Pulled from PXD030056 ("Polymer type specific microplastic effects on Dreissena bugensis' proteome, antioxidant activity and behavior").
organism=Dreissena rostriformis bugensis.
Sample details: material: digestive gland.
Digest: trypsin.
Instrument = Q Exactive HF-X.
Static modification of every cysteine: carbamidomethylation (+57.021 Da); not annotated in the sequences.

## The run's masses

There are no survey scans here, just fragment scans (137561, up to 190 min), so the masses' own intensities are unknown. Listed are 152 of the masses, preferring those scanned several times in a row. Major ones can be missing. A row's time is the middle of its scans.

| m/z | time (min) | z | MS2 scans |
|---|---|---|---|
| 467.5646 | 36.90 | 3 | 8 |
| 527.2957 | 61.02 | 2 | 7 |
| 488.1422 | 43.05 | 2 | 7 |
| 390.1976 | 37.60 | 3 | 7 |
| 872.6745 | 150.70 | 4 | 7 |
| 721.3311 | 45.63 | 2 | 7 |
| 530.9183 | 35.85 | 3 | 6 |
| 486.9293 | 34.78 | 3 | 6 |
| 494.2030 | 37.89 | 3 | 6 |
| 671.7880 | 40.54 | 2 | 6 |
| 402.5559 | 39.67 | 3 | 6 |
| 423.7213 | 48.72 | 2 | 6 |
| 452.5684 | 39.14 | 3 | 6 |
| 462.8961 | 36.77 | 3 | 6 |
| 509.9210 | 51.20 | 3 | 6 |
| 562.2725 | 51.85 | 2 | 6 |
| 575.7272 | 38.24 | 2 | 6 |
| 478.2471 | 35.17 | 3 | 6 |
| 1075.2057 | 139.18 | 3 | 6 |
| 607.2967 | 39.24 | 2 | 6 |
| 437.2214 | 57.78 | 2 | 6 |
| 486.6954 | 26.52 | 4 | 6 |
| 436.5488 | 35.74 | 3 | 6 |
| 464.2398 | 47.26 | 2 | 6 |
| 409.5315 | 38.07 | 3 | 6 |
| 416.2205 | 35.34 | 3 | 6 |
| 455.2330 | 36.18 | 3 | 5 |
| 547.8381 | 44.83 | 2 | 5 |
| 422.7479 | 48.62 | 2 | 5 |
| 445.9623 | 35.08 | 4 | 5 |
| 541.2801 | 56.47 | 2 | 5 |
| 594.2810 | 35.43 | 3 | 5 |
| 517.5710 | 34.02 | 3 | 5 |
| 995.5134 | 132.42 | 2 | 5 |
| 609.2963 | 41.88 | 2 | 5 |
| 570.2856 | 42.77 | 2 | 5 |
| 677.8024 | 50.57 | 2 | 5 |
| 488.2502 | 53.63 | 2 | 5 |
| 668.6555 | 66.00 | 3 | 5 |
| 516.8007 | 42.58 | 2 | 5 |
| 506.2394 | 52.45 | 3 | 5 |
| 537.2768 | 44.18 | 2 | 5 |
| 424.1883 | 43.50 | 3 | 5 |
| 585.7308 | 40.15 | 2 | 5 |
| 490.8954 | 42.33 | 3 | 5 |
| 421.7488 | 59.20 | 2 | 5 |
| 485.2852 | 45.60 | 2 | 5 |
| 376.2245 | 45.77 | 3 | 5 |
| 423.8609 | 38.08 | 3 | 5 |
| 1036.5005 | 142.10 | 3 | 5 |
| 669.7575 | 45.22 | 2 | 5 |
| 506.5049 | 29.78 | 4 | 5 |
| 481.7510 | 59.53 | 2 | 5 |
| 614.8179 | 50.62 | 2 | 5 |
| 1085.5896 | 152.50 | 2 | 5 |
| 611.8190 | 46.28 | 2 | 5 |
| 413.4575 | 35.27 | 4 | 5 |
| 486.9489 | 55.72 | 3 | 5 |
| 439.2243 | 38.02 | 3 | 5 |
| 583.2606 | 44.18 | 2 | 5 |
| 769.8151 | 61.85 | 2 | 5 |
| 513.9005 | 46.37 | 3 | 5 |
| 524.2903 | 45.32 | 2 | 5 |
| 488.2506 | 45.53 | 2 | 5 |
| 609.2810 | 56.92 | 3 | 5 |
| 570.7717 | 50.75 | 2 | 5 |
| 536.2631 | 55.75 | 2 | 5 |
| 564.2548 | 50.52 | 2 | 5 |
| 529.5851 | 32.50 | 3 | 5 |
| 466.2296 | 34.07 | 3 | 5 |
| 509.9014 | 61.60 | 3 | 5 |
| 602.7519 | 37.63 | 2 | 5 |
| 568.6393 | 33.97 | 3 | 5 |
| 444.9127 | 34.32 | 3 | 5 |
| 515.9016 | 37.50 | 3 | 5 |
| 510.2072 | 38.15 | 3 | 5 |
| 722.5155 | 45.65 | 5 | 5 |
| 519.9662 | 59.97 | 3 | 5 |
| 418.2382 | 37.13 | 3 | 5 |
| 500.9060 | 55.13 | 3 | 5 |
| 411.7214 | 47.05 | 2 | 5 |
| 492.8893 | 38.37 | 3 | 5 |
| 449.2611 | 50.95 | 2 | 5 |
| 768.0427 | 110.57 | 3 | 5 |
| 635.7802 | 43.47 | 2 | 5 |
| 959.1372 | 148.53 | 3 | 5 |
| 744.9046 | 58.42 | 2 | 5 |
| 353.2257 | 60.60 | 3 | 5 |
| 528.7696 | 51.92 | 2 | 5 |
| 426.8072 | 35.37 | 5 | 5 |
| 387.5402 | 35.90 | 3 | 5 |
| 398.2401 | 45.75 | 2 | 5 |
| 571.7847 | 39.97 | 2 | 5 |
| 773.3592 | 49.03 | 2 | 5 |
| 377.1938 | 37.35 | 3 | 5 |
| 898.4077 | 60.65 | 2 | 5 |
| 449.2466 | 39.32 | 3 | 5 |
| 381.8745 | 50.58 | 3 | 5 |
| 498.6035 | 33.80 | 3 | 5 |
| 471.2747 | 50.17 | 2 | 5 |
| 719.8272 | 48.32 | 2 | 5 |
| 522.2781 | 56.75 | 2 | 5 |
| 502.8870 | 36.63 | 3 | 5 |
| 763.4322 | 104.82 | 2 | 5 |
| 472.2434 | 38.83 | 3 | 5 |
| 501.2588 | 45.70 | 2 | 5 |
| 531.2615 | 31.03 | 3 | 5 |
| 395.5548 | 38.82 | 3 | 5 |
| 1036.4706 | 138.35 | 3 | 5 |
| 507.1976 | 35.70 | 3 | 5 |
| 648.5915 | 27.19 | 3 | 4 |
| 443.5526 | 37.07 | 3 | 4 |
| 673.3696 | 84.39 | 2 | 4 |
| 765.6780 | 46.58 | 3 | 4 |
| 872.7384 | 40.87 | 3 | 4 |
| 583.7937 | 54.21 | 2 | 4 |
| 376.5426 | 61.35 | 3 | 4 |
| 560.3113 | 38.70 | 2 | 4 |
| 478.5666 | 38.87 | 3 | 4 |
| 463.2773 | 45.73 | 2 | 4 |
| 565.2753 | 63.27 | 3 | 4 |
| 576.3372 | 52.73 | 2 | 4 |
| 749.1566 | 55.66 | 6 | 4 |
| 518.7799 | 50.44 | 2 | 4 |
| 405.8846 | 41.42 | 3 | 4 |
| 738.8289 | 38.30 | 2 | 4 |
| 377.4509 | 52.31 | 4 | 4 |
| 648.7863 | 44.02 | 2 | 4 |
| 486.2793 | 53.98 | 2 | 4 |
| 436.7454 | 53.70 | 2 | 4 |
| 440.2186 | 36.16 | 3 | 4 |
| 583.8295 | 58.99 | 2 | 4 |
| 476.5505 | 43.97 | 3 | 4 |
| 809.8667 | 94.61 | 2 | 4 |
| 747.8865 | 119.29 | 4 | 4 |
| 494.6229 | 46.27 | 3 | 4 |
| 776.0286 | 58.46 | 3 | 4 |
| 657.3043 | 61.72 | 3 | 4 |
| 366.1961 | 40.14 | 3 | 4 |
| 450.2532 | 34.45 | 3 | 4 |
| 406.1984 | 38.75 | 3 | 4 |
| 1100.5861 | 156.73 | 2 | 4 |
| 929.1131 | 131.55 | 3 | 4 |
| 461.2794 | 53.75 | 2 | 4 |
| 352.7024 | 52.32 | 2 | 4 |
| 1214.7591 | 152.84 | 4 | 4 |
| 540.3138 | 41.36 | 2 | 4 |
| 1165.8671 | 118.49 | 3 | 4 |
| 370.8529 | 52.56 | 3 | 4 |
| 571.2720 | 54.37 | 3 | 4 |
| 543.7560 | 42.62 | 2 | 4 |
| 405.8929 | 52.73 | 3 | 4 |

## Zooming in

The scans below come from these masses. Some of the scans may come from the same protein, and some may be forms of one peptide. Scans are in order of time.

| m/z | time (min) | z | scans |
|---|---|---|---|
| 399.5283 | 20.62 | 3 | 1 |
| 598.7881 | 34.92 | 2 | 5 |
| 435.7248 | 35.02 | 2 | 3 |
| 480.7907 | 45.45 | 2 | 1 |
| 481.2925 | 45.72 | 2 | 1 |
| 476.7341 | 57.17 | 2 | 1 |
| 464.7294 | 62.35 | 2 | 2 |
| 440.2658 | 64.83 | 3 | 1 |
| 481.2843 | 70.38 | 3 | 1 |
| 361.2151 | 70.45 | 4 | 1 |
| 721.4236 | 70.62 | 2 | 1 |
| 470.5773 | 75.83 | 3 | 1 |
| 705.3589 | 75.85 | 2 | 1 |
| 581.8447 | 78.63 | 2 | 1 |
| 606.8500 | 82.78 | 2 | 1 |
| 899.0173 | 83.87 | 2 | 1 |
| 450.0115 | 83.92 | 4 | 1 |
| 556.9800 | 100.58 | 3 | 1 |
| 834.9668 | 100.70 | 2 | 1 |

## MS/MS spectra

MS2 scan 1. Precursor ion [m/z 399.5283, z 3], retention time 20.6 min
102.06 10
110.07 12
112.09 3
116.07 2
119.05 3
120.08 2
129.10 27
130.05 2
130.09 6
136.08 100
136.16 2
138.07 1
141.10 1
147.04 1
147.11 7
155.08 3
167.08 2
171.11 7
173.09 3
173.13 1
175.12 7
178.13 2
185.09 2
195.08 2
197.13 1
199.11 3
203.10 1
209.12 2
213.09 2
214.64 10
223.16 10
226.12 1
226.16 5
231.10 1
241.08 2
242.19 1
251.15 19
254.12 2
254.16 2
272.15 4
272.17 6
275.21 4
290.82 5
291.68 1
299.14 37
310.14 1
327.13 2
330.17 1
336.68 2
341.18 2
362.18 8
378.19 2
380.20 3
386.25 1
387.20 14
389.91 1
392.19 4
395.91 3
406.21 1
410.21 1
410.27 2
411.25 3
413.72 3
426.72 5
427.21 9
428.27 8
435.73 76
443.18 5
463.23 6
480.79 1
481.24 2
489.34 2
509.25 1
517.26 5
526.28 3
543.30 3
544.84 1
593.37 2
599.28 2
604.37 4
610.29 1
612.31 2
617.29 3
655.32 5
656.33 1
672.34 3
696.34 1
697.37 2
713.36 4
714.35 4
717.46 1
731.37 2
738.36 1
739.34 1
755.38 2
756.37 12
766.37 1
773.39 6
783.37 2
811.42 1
ID: YYPTEDRPR (very high)
Annotated peaks:
136.08 immonium Y
435.73 y7++
299.14 a2
387.20 y6++
756.37 y6-NH3
102.06 immonium E
214.64 y3++
427.21 y7-NH3++
428.27 y3
175.12 y1
171.11 internal PT-CO
272.17 y2
773.39 y6
443.18 internal PTED
655.32 y5-NH3
426.72 y7-H2O++
290.82 y7+++
517.26 y8++
272.15 y4++
199.11 internal PT
672.34 y5
543.30 y4
526.28 y4-NH3
411.25 y3-NH3
112.09 immonium R-NH3
254.16 y2-H2O
378.19 y6-H2O++
599.28 internal PTEDR
755.38 y6-H2O
336.68 y5++
213.09 internal TE-H2O
327.13 b2
410.27 y3-H2O
203.10 internal TE-CO
231.10 internal TE
696.34 internal PTEDRP

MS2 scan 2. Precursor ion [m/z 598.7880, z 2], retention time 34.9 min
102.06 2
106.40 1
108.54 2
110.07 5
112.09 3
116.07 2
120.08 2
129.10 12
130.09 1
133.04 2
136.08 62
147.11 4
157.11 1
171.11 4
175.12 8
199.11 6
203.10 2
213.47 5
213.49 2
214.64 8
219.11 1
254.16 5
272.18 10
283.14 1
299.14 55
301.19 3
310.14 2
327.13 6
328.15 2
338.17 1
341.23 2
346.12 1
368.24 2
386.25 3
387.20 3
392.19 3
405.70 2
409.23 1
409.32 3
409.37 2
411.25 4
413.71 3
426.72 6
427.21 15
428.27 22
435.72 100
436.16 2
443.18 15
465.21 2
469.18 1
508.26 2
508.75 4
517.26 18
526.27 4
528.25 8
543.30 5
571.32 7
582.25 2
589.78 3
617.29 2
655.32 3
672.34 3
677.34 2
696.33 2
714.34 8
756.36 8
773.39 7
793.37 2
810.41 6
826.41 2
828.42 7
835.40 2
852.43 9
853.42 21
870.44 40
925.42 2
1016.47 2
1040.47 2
The same neutral mass as scan 1, at another charge, but 14 min later. Recurring here: that scan's y2, y3, y4, y5, y6, y6++, y7++ and y8++.
ID: YYPTEDRPR (very high)
Annotated peaks:
435.72 y7++
136.08 immonium Y
299.14 a2
870.44 y7
428.27 y3
853.42 y7-NH3
517.26 y8++
427.21 y7-NH3++
443.18 internal PTED
272.18 y2
852.43 y7-H2O
175.12 y1
756.36 y6-NH3
773.39 y6
327.13 b2
199.11 internal PT
426.72 y7-H2O++
543.30 y4
254.16 y2-H2O
171.11 internal PT-CO
411.25 y3-NH3
526.27 y4-NH3
508.75 y8-NH3++
655.32 y5-NH3
112.09 immonium R-NH3
387.20 y6++
589.78 p-H2O++
672.34 y5
328.15 internal PTE
508.26 y8-H2O++
102.06 immonium E
310.14 internal PTE-H2O
346.12 internal TED
157.11 y1-H2O

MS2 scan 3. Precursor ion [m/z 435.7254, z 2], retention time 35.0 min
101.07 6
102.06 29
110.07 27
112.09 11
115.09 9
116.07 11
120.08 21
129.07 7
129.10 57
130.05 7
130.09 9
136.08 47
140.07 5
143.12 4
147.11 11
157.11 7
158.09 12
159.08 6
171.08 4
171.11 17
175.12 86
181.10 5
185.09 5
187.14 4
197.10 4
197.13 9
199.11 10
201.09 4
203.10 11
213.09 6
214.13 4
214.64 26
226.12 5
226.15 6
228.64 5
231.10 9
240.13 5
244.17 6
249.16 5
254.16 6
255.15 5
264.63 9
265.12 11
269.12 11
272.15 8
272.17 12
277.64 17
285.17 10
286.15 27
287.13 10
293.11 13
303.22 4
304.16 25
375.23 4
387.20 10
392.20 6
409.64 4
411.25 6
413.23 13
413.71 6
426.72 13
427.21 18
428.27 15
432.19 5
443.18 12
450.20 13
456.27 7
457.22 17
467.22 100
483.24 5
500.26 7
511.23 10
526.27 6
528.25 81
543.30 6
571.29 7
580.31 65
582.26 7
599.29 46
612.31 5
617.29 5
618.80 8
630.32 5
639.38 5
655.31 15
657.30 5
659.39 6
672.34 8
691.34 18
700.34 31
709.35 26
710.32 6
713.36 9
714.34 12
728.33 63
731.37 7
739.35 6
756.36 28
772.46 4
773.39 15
Compared with scan 2, the neutral mass is about 326.13 Da lighter. The peaks in common include scan 2's y1, y2, y3, y4, y5, y6 and y6++.
ID: PTEDRPR (very high)
Annotated peaks:
175.12 y1
599.29 b5
102.06 immonium E
756.36 y6-NH3
427.21 p-NH3++
171.11 a2
655.31 y5-NH3
773.39 y6
428.27 y3
426.72 p-H2O++
272.17 y2
158.09 y1-NH3
443.18 b4
112.09 immonium R-NH3
387.20 y6++
199.11 b2
672.34 y5
272.15 y4++
157.11 y1-H2O
526.27 y4-NH3
411.25 y3-NH3
543.30 y4
254.16 y2-H2O
181.10 b2-H2O
255.15 y2-NH3

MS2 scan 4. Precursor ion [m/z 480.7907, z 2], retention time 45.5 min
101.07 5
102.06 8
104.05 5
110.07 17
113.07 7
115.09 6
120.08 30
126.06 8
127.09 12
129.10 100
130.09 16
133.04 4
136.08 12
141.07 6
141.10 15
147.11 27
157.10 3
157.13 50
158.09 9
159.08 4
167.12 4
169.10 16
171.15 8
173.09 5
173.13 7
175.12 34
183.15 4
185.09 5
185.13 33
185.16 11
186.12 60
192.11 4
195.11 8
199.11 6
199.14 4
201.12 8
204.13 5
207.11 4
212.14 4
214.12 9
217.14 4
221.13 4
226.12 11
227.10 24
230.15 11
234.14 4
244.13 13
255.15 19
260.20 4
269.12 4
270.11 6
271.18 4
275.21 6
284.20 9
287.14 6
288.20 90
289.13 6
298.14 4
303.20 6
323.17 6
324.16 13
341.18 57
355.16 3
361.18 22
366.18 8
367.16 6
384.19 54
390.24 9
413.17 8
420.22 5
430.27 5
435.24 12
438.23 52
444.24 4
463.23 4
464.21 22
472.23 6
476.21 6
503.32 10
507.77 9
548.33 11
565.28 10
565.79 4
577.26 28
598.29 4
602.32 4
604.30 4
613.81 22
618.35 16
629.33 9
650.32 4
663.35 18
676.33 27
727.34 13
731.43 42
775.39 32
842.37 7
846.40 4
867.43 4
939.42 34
ID: TKIDISGVK (high)
Annotated peaks:
129.10 y1-H2O
731.43 y7
147.11 y1
130.09 y1-NH3
618.35 y6
230.15 b2
503.32 y5
390.24 y4
303.20 y3
430.27 y8++
212.14 b2-H2O

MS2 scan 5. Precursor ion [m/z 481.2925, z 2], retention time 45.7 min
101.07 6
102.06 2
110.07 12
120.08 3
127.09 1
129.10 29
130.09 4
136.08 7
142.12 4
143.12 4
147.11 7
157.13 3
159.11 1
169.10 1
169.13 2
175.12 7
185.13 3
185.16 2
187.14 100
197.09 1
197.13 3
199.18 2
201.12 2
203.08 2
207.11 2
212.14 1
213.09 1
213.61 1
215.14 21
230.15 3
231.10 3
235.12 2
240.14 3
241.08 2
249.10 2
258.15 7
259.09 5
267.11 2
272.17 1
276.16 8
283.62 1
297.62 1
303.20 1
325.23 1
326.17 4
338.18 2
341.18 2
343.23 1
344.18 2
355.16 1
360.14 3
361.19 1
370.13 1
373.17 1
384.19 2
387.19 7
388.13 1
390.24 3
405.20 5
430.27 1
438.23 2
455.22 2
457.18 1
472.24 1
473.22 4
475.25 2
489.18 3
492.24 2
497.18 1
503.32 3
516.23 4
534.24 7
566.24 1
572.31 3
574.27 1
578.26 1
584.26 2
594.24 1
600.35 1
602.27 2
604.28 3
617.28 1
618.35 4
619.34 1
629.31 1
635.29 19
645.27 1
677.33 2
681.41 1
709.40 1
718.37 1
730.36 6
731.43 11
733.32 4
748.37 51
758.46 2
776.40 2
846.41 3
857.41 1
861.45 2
ID: TKIDISGVK picked at isotope +1 (high)
Annotated peaks:
129.10 y1-H2O
731.43 y7
147.11 y1
130.09 y1-NH3
618.35 y6
390.24 y4
503.32 y5
230.15 b2
343.23 b3
303.20 y3
325.23 b3-H2O
430.27 y8++
212.14 b2-H2O

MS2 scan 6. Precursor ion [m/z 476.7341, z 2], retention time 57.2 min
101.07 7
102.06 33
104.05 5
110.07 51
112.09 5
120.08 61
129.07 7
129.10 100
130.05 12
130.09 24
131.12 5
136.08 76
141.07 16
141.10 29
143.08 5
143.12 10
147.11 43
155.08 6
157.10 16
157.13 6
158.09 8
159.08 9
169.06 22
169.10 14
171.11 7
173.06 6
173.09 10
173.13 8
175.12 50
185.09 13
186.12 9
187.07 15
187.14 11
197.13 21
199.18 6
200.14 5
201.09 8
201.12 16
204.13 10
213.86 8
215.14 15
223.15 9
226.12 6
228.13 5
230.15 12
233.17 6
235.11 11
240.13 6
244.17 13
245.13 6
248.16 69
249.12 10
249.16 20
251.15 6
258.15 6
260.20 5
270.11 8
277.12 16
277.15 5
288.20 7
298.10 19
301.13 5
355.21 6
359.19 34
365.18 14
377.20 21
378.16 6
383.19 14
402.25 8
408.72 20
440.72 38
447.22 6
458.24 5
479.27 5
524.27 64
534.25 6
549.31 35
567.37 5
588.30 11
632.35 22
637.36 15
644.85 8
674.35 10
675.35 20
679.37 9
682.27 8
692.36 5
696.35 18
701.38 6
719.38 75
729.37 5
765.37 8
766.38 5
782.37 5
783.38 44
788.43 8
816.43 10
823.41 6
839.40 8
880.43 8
ID: EGEIFETK (very high)
Annotated peaks:
129.10 y1-H2O
248.16 y2
524.27 y4
120.08 immonium F
147.11 y1
359.19 y3-H2O
102.06 a1
130.09 y1-NH3
169.06 b2-H2O
377.20 y3
298.10 b3-H2O
187.07 b2
637.36 y5
230.15 y2-H2O
159.08 a2
378.16 internal FET

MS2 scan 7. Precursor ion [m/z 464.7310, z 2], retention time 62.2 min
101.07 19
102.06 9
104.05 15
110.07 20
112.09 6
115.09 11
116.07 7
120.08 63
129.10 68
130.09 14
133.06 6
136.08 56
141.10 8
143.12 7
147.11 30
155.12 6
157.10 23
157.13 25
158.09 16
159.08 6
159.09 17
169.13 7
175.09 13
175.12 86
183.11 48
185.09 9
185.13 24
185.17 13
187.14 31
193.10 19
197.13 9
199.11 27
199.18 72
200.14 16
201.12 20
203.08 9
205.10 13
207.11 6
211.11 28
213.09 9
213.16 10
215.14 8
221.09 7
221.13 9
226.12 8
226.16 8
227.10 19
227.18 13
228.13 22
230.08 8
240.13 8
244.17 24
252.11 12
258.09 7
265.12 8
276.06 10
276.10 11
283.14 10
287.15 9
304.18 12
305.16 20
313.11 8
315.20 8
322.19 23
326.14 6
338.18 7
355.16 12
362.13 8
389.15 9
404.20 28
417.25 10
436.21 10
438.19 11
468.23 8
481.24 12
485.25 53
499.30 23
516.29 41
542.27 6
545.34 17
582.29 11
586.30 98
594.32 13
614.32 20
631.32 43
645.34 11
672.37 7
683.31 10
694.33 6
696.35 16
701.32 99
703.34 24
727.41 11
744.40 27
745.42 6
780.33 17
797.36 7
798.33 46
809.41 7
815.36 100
ID: LNDTYFR (very high)
Annotated peaks:
815.36 y6
701.32 y5
586.30 y4
175.12 y1
120.08 immonium F
136.08 immonium Y
485.25 y3
211.11 b2-NH3
322.19 y2
228.13 b2
305.16 y2-NH3
200.14 a2
158.09 y1-NH3
304.18 y2-H2O
683.31 y5-H2O
797.36 y6-H2O
326.14 b3-NH3
112.09 immonium R-NH3

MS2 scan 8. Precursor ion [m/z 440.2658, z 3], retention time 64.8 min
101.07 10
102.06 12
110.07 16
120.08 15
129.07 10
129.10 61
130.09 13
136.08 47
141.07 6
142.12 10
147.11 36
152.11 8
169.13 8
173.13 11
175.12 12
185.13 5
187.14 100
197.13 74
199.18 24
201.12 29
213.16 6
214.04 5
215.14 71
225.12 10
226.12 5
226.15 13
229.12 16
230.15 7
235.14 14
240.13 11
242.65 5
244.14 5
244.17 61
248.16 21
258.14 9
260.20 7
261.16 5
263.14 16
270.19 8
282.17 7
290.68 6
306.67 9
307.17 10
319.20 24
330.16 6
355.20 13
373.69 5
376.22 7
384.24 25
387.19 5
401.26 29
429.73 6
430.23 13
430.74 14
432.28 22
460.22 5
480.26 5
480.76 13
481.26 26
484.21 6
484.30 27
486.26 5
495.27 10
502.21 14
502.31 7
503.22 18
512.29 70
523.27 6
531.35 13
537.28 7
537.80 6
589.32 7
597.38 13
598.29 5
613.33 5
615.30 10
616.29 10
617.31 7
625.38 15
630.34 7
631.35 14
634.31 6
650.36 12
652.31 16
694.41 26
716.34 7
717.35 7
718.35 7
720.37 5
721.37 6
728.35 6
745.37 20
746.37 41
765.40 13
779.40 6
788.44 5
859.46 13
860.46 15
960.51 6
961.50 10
ID: RINQIYVIATK (very high)
Annotated peaks:
512.29 b4
129.10 y1-H2O
136.08 immonium Y
147.11 y1
484.30 a4
694.41 y6
384.24 b3
319.20 y3
432.28 y4
248.16 y2
625.38 b5
531.35 y5
130.09 y1-NH3
597.38 a5
101.07 immonium Q
495.27 b4-NH3
270.19 b2
376.22 internal IYV
230.15 y2-H2O
788.44 b6

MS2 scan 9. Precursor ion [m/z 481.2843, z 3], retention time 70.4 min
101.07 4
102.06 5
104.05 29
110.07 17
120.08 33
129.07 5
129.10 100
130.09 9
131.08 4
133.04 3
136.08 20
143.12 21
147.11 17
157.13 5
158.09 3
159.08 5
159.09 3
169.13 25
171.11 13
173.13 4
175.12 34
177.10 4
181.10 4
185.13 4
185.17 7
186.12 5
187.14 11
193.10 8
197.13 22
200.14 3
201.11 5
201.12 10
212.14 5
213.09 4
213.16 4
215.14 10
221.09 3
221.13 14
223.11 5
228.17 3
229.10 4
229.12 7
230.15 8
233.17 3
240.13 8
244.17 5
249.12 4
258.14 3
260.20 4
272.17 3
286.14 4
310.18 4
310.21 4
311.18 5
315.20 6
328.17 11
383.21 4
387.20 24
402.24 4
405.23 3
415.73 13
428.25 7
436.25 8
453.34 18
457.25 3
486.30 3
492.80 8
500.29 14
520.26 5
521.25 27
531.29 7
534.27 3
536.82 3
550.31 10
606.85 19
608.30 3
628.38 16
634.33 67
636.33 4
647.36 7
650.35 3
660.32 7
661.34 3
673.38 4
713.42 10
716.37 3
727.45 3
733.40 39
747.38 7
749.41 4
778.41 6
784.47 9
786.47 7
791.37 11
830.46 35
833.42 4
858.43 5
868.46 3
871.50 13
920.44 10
Against scan 4, this peptide measures about 481.26 Da heavier. The peaks in common include scan 4's b2. Moved by the same mass: scan 4's y1 to 628.38 (y5 here), y3 to 784.47 (y7 here), y4 to 871.50 (y8 here).
ID: TKIDISGVKLPDR (very high)
Annotated peaks:
175.12 y1
387.20 y3
606.85 y11++
628.38 y5
500.29 y4
871.50 y8
550.31 y10++
784.47 y7
492.80 y9++
230.15 b2
436.25 y8++
212.14 b2-H2O
727.45 y6
158.09 y1-NH3
Probable co-eluting peptide: MPVLSCVR [z=2] - b2 229.10, b3 328.17, y4 521.25, y5 634.33, y6 733.40, y7 830.46

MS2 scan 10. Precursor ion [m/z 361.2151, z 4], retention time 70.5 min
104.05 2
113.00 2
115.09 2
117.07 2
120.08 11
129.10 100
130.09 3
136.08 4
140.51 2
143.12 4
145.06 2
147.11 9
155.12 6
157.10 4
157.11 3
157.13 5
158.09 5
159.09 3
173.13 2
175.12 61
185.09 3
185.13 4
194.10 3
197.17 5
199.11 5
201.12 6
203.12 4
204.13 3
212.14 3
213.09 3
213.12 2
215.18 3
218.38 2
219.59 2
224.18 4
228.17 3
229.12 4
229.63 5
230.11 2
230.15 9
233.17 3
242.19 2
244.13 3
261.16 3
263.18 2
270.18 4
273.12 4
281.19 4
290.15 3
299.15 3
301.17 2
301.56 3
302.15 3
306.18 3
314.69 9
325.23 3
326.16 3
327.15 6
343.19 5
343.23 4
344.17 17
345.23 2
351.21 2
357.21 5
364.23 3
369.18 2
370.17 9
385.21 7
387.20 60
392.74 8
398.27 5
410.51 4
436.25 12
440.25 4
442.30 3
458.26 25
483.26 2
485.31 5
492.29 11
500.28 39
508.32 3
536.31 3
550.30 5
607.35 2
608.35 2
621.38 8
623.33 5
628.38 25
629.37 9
Same neutral mass as scan 9, in a different charge state and at about the same time. Shared peaks include that scan's b2, y1, y3, y4, y5 and y8++.
ID: TKIDISGVKLPDR (very high)
Annotated peaks:
129.10 internal GV-CO
175.12 y1
387.20 y3
500.28 y4
458.26 b4
628.38 y5
436.25 y8++
230.15 b2
314.69 y5++
370.17 y3-NH3
392.74 y7++
201.12 internal IS
229.63 b4++
158.09 y1-NH3
398.27 internal GVKL
357.21 internal KID
440.25 b4-H2O
343.23 b3
229.12 internal ID
273.12 y2-NH3
157.10 internal GV
325.23 b3-H2O
228.17 internal VK
364.23 y6++
194.10 y3++
290.15 y2
306.18 y5-NH3++
213.09 internal PD
185.09 internal PD-CO
244.13 internal SGV
212.14 b2-H2O
157.11 y1-H2O
242.19 internal KI
117.07 internal SG-CO
213.12 b2-NH3
483.26 y4-NH3
145.06 internal SG
173.13 internal IS-CO

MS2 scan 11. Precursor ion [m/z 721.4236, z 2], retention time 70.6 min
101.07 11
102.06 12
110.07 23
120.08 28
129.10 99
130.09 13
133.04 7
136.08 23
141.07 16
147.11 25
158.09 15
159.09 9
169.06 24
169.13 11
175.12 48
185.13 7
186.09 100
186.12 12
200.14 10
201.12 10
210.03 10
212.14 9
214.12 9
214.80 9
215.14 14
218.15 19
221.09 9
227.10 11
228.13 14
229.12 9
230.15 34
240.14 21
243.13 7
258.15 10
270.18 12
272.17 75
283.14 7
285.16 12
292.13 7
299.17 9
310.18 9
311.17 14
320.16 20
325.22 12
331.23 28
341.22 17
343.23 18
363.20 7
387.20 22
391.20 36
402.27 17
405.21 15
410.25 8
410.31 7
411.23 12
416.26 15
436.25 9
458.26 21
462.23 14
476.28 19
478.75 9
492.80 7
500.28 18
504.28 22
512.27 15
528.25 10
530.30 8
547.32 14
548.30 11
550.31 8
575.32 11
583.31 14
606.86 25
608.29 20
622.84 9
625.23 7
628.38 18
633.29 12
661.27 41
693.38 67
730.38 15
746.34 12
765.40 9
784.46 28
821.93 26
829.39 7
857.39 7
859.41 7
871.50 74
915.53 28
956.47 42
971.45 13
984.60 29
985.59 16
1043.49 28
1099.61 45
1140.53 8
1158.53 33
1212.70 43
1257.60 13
The same neutral mass as scan 10, in a different charge state and at about the same time. Shared peaks include scan 10's b2, b3, b4, y1, y3, y4, y5 and y8++.
ID: TKIDISGVKLPDR (very high)
Annotated peaks:
871.50 y8
175.12 y1
1099.61 y10
1212.70 y11
230.15 b2
984.60 y9
784.46 y7
606.86 y11++
387.20 y3
240.14 internal ISG-H2O
458.26 b4
343.23 b3
500.28 y4
628.38 y5
158.09 y1-NH3
325.22 b3-H2O
258.15 internal ISG
436.25 y8++
212.14 b2-H2O
550.31 y10++
492.80 y9++

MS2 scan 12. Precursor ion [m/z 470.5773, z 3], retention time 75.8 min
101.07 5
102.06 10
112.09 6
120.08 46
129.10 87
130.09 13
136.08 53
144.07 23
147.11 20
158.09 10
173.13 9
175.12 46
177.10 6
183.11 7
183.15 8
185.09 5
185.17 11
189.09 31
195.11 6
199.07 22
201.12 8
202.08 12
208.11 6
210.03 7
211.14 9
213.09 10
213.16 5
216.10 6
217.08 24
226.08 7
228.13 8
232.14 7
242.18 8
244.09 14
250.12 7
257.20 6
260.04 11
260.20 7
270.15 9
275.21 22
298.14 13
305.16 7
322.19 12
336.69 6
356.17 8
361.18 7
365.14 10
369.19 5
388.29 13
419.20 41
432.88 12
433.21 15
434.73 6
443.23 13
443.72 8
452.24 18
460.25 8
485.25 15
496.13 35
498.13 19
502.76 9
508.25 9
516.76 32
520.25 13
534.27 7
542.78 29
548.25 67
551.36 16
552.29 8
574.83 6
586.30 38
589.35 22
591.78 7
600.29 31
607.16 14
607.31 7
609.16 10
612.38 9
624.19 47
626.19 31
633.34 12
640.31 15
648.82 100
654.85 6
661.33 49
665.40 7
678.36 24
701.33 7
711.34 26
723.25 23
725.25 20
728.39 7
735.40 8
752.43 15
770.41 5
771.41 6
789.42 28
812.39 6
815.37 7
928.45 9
Compared with scan 7, the neutral mass is about 481.26 Da heavier. Recurring here: that scan's y1, y2, y3, y4, y5 and y6.
ID: LPDRLNDTYFR (very high)
Annotated peaks:
648.82 y10++
136.08 immonium Y
120.08 immonium F
175.12 y1
586.30 y4
600.29 y9++
542.78 y8++
711.34 internal PDRLND
640.31 y10-NH3++
485.25 y3
433.21 y10+++ isotope
322.19 y2
432.88 y10+++
158.09 y1-NH3
928.45 y7
211.14 b2
183.15 a2
701.33 y5
591.78 y9-NH3++
534.27 y8-NH3++
815.37 y6
305.16 y2-NH3
112.09 immonium R-NH3
369.19 internal PDR

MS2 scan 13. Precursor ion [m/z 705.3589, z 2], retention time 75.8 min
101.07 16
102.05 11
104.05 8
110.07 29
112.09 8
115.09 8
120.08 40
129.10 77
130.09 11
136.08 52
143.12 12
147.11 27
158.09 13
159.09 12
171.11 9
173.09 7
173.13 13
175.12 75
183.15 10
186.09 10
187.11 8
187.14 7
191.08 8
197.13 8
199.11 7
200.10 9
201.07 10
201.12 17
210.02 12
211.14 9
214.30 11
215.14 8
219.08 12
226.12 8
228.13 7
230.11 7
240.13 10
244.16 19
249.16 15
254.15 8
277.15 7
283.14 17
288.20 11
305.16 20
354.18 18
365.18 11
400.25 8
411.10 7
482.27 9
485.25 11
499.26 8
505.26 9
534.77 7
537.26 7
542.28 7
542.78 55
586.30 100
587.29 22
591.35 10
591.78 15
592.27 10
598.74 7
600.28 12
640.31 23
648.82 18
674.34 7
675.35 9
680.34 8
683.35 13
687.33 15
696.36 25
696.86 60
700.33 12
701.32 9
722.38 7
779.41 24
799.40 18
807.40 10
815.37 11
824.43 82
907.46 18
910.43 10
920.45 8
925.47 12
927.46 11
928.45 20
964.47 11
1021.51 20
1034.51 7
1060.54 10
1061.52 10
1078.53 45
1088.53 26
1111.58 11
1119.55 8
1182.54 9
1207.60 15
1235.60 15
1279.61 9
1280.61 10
Same neutral mass as scan 12, at another charge and at about the same time. Shared peaks include scan 12's y3, y4, y5, y6, y7, y8++, y9++ and y10++.
ID: LPDRLNDTYFR (very high)
Annotated peaks:
586.30 y4
824.43 b7
175.12 y1
696.86 p-NH3++
542.78 y8++
136.08 immonium Y
120.08 immonium F
1088.53 b9
696.36 p-H2O++
640.31 y10-NH3++
305.16 y2-NH3
928.45 y7
907.46 b8-H2O
648.82 y10++
1207.60 a10
1235.60 b10
591.78 y9-NH3++
158.09 y1-NH3
600.28 y9++
925.47 b8
815.37 y6
485.25 y3
1060.54 a9
183.15 a2
910.43 y7-H2O
1280.61 y10-NH3 isotope
807.40 b7-NH3
211.14 b2
482.27 b4
1279.61 y10-NH3
701.32 y5
1182.54 y9-NH3
499.26 internal DRLN
112.09 immonium R-NH3
228.13 internal LN

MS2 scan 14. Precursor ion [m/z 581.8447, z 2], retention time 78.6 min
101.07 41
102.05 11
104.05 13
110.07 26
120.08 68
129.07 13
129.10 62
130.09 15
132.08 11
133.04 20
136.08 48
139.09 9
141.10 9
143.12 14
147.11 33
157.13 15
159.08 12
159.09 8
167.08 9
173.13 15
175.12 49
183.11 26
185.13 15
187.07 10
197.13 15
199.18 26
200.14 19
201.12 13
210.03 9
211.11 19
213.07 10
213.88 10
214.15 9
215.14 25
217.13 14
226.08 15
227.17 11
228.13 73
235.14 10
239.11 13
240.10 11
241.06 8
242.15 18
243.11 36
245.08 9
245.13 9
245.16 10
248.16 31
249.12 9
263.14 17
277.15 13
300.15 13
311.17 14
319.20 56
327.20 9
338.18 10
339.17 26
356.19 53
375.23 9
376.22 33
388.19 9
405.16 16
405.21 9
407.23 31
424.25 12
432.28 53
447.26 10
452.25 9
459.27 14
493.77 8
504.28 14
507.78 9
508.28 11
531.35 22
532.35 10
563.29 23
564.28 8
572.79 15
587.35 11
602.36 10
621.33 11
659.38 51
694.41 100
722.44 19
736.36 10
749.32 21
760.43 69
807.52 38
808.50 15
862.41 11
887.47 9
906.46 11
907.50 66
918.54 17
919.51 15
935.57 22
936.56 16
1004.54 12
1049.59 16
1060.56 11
Against scan 8, the neutral mass is about 156.10 Da lighter. Recurring here: that scan's y1, y2, y3, y4, y5 and y6. Moved by the same mass: that scan's b3 to 228.13 (b2 here), b4 to 356.19 (b3 here).
ID: INQIYVIATK (very high)
Annotated peaks:
694.41 y6
228.13 b2
129.10 y1-H2O
319.20 y3
356.19 b3
432.28 y4
136.08 immonium Y
101.07 immonium Q
147.11 y1
376.22 internal IYV
248.16 y2
339.17 b3-NH3
531.35 y5
200.14 a2
211.11 b2-NH3
918.54 y8-NH3
130.09 y1-NH3
504.28 internal QIYV
338.18 b3-H2O
447.26 internal YVIA
405.21 internal QIY
452.25 b4-NH3

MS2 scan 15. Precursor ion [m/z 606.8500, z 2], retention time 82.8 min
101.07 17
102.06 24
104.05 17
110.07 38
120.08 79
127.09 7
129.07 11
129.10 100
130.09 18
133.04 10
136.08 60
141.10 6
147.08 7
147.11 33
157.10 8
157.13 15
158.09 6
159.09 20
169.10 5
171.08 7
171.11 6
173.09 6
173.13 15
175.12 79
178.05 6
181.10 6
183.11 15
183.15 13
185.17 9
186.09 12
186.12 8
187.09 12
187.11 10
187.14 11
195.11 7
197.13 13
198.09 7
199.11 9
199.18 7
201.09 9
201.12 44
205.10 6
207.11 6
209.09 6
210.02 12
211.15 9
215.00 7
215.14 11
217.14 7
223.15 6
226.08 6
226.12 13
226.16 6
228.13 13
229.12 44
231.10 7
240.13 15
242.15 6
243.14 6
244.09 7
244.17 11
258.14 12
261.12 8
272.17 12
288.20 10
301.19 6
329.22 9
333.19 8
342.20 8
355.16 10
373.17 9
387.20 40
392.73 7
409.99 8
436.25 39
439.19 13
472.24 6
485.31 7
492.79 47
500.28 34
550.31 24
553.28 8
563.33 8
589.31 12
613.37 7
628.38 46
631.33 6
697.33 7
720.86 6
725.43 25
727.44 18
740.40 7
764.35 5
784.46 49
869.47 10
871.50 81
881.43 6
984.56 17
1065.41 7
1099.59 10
Compared with scan 9, this peptide measures about 229.15 Da lighter. The peaks in common include that scan's y4, y5, y6, y7, y8, y8++, y9++ and y10++.
ID: IDISGVKLPDR (very high)
Annotated peaks:
871.50 y8
175.12 y1
784.46 y7
492.79 y9++
628.38 y5
201.12 a2
229.12 b2
387.20 y3
436.25 y8++
500.28 y4
550.31 y10++
727.44 y6
240.13 internal ISG-H2O
258.14 internal ISG
373.17 internal DISG
342.20 b3
392.73 y7++
158.09 y1-NH3

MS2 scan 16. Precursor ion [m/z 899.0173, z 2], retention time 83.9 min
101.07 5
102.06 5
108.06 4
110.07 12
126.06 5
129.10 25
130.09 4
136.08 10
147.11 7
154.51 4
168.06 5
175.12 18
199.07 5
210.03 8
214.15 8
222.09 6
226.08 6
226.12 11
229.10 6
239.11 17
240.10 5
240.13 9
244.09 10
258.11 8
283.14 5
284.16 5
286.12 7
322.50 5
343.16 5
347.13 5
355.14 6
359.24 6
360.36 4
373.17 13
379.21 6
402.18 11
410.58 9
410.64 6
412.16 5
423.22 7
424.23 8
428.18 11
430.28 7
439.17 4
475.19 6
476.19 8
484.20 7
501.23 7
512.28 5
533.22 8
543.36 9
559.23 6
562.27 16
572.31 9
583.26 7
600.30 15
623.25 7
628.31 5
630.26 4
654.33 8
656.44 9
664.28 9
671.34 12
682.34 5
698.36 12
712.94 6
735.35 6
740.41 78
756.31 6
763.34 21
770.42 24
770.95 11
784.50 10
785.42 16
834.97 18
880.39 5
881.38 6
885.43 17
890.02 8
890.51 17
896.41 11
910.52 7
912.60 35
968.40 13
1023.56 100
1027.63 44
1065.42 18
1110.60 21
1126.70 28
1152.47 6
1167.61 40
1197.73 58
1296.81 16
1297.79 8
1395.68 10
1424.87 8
ID: KEDQVAVDKQILAAIR (very high)
Annotated peaks:
1197.73 y11
1027.63 y9
912.60 y8
1126.70 y10
834.97 y15++
175.12 y1
885.43 b8
890.51 p-NH3++
1296.81 y12
600.30 b5
373.17 b3
671.34 b6
784.50 y7
572.31 a5
543.36 y5
240.13 b2-H2O
656.44 y6
890.02 p-H2O++
1424.87 y13
430.28 y4
484.20 b4-NH3
583.26 b5-NH3
501.23 b4
359.24 y3
712.94 y13++
101.07 immonium Q
102.06 immonium E
343.16 internal DQV

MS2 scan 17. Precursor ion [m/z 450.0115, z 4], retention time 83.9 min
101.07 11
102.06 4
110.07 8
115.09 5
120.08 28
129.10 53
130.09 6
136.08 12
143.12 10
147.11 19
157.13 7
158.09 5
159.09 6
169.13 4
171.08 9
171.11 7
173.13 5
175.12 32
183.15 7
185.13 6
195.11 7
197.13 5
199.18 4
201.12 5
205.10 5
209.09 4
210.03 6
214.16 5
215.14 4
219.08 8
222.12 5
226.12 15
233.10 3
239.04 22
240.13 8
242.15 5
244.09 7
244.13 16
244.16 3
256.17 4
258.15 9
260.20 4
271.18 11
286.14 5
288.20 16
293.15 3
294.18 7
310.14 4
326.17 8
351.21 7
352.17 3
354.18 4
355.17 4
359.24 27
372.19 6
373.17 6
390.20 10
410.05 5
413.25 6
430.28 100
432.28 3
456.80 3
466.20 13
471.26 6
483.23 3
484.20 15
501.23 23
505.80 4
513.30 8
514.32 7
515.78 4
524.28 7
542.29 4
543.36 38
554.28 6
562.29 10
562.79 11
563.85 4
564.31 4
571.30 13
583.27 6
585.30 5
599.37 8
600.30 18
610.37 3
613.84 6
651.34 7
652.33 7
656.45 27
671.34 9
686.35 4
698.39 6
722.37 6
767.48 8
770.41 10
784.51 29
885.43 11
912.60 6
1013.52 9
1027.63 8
Same neutral mass as scan 16, in a different charge state and at about the same time. Shared peaks include scan 16's y1, y3, y4, y5, y6, y7, y8 and y9.
ID: KEDQVAVDKQILAAIR (very high)
Annotated peaks:
430.28 y4
543.36 y5
175.12 y1
784.51 y7
656.45 y6
359.24 y3
501.23 b4
600.30 b5
288.20 y2
244.13 internal DK
484.20 b4-NH3
571.30 b10++
885.43 b8
562.79 b10-NH3++
271.18 y2-NH3
101.07 immonium Q
143.12 internal VA-CO
562.29 b10-H2O++
770.41 b7
1013.52 b9
258.15 b2
671.34 b6
767.48 y7-NH3
599.37 y11++
1027.63 y9
240.13 b2-H2O
157.13 internal LA-CO
244.09 internal DQ
171.11 internal VA
514.32 y9++
373.17 b3
912.60 y8
185.13 internal LA
413.25 y4-NH3
471.26 internal VDKQ
372.19 internal DKQ
583.27 b5-NH3
286.14 internal AVD
242.15 internal QI
158.09 y1-NH3
214.16 internal QI-CO
563.85 y10++
102.06 immonium E
256.17 internal LAA
483.23 b4-H2O
456.80 y8++

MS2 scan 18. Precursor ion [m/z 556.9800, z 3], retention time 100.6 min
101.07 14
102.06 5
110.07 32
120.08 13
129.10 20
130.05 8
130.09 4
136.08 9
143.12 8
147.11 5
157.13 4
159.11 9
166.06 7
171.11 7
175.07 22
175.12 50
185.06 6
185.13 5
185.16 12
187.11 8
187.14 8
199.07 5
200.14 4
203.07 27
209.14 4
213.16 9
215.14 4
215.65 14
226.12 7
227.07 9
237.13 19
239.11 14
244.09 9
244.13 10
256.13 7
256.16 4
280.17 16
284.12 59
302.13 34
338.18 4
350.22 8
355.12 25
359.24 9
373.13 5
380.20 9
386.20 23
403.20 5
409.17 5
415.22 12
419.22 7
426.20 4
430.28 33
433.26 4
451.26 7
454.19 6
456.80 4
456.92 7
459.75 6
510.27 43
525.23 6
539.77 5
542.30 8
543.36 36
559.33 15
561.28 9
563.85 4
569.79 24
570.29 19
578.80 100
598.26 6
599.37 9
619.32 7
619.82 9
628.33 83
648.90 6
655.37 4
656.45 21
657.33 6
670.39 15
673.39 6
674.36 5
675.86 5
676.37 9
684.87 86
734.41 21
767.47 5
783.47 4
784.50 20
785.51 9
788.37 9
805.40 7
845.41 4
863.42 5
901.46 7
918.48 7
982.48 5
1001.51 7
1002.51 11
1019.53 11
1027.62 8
Relative to scan 17, the neutral mass is about 128.10 Da lighter. Recurring here: that scan's y4, y5, y6, y7, y8++, y9, y10++ and y11++. Moved by the same mass: scan 17's b4 to 373.13 (b3 here).
ID: EDQVAVDKQILAAIR (very high)
Annotated peaks:
175.12 y1
543.36 y5
430.28 y4
355.12 b3-H2O
656.45 y6
784.50 y7
101.07 immonium Q
599.37 y11++
227.07 b2-H2O
359.24 y3
1027.62 y9
648.90 y12++
525.23 b5-H2O
454.19 b4-H2O
102.06 a1
767.47 y7-NH3
373.13 b3
456.80 y8++
563.85 y10++

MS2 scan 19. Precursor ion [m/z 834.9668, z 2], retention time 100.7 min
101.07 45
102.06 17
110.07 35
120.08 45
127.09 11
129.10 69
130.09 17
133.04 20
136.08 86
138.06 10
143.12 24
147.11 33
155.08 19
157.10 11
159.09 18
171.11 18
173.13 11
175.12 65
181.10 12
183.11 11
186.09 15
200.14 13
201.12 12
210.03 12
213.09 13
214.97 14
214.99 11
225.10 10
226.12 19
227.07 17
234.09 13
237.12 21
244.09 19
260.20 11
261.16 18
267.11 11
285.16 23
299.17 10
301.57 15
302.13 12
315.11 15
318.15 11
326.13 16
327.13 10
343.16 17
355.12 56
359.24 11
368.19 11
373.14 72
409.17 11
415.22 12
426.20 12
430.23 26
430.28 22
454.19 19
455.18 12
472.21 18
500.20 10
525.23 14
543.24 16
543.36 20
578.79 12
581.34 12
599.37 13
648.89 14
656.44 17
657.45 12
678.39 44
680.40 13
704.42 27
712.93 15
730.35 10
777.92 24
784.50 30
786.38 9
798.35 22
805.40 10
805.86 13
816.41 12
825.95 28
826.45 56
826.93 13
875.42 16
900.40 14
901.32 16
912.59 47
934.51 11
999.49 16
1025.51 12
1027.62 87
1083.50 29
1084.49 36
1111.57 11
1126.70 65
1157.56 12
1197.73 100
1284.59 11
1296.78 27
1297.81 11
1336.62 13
The same neutral mass as scan 18, at another charge and at about the same time. Recurring here: that scan's y3, y4, y5, y6, y7, y9, y11++ and y12++.
ID: EDQVAVDKQILAAIR (very high)
Annotated peaks:
1197.73 y11
1027.62 y9
373.14 b3
1126.70 y10
175.12 y1
355.12 b3-H2O
826.45 p-NH3++
912.59 y8
101.07 immonium Q
784.50 y7
825.95 p-H2O++
704.42 y13-NH3++
1296.78 y12
430.28 y4
543.36 y5
454.19 b4-H2O
472.21 b4
102.06 a1
343.16 internal DQV
656.44 y6
227.07 b2-H2O
543.24 b5
712.93 y13++
648.89 y12++
525.23 b5-H2O
599.37 y11++
455.18 b4-NH3
359.24 y3
299.17 internal QVA

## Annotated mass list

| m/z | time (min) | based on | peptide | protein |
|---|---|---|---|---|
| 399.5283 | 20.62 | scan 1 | YYPTEDRPR | Large ribosomal subunit protein eL6 (A0A9D4RZ92) |
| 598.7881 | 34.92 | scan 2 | YYPTEDRPR | Large ribosomal subunit protein eL6 (A0A9D4RZ92) |
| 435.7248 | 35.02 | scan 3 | PTEDRPR | Large ribosomal subunit protein eL6 (A0A9D4RZ92) |
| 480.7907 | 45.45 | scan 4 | TKIDISGVK | Large ribosomal subunit protein eL6 (A0A9D4RZ92) |
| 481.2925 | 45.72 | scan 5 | TKIDISGVK picked at isotope +1 | Large ribosomal subunit protein eL6 (A0A9D4RZ92) |
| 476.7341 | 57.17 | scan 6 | EGEIFETK | Large ribosomal subunit protein eL6 (A0A9D4RZ92) |
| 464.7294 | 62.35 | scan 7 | LNDTYFR | Large ribosomal subunit protein eL6 (A0A9D4RZ92) |
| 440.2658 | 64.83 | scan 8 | RINQIYVIATK | Large ribosomal subunit protein eL6 (A0A9D4RZ92) |
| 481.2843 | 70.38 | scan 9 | TKIDISGVKLPDR | Large ribosomal subunit protein eL6 (A0A9D4RZ92) |
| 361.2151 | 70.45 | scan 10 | TKIDISGVKLPDR | Large ribosomal subunit protein eL6 (A0A9D4RZ92) |
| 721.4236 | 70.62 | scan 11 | TKIDISGVKLPDR | Large ribosomal subunit protein eL6 (A0A9D4RZ92) |
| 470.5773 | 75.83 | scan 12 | LPDRLNDTYFR | Large ribosomal subunit protein eL6 (A0A9D4RZ92) |
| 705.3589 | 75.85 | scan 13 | LPDRLNDTYFR | Large ribosomal subunit protein eL6 (A0A9D4RZ92) |
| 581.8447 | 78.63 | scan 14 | INQIYVIATK | Large ribosomal subunit protein eL6 (A0A9D4RZ92) |
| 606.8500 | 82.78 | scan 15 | IDISGVKLPDR | Large ribosomal subunit protein eL6 (A0A9D4RZ92) |
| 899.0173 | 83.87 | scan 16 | KEDQVAVDKQILAAIR | Large ribosomal subunit protein eL6 (A0A9D4RZ92) |
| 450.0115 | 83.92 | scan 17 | KEDQVAVDKQILAAIR | Large ribosomal subunit protein eL6 (A0A9D4RZ92) |
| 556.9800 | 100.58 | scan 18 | EDQVAVDKQILAAIR | Large ribosomal subunit protein eL6 (A0A9D4RZ92) |
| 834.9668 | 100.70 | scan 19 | EDQVAVDKQILAAIR | Large ribosomal subunit protein eL6 (A0A9D4RZ92) |

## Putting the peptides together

- Scans 1, 2, 3, 4, 5, 6, 7, 8, 9, 10, 11, 12, 13, 14, 15, 16, 17, 18 and 19: 12 peptides of Large ribosomal subunit protein eL6 (DPMN_010615, A0A9D4RZ92, Dreissena polymorpha). These scans cover residues 39-47, 111-141, 152-159 and 170-185 of its 214 residues.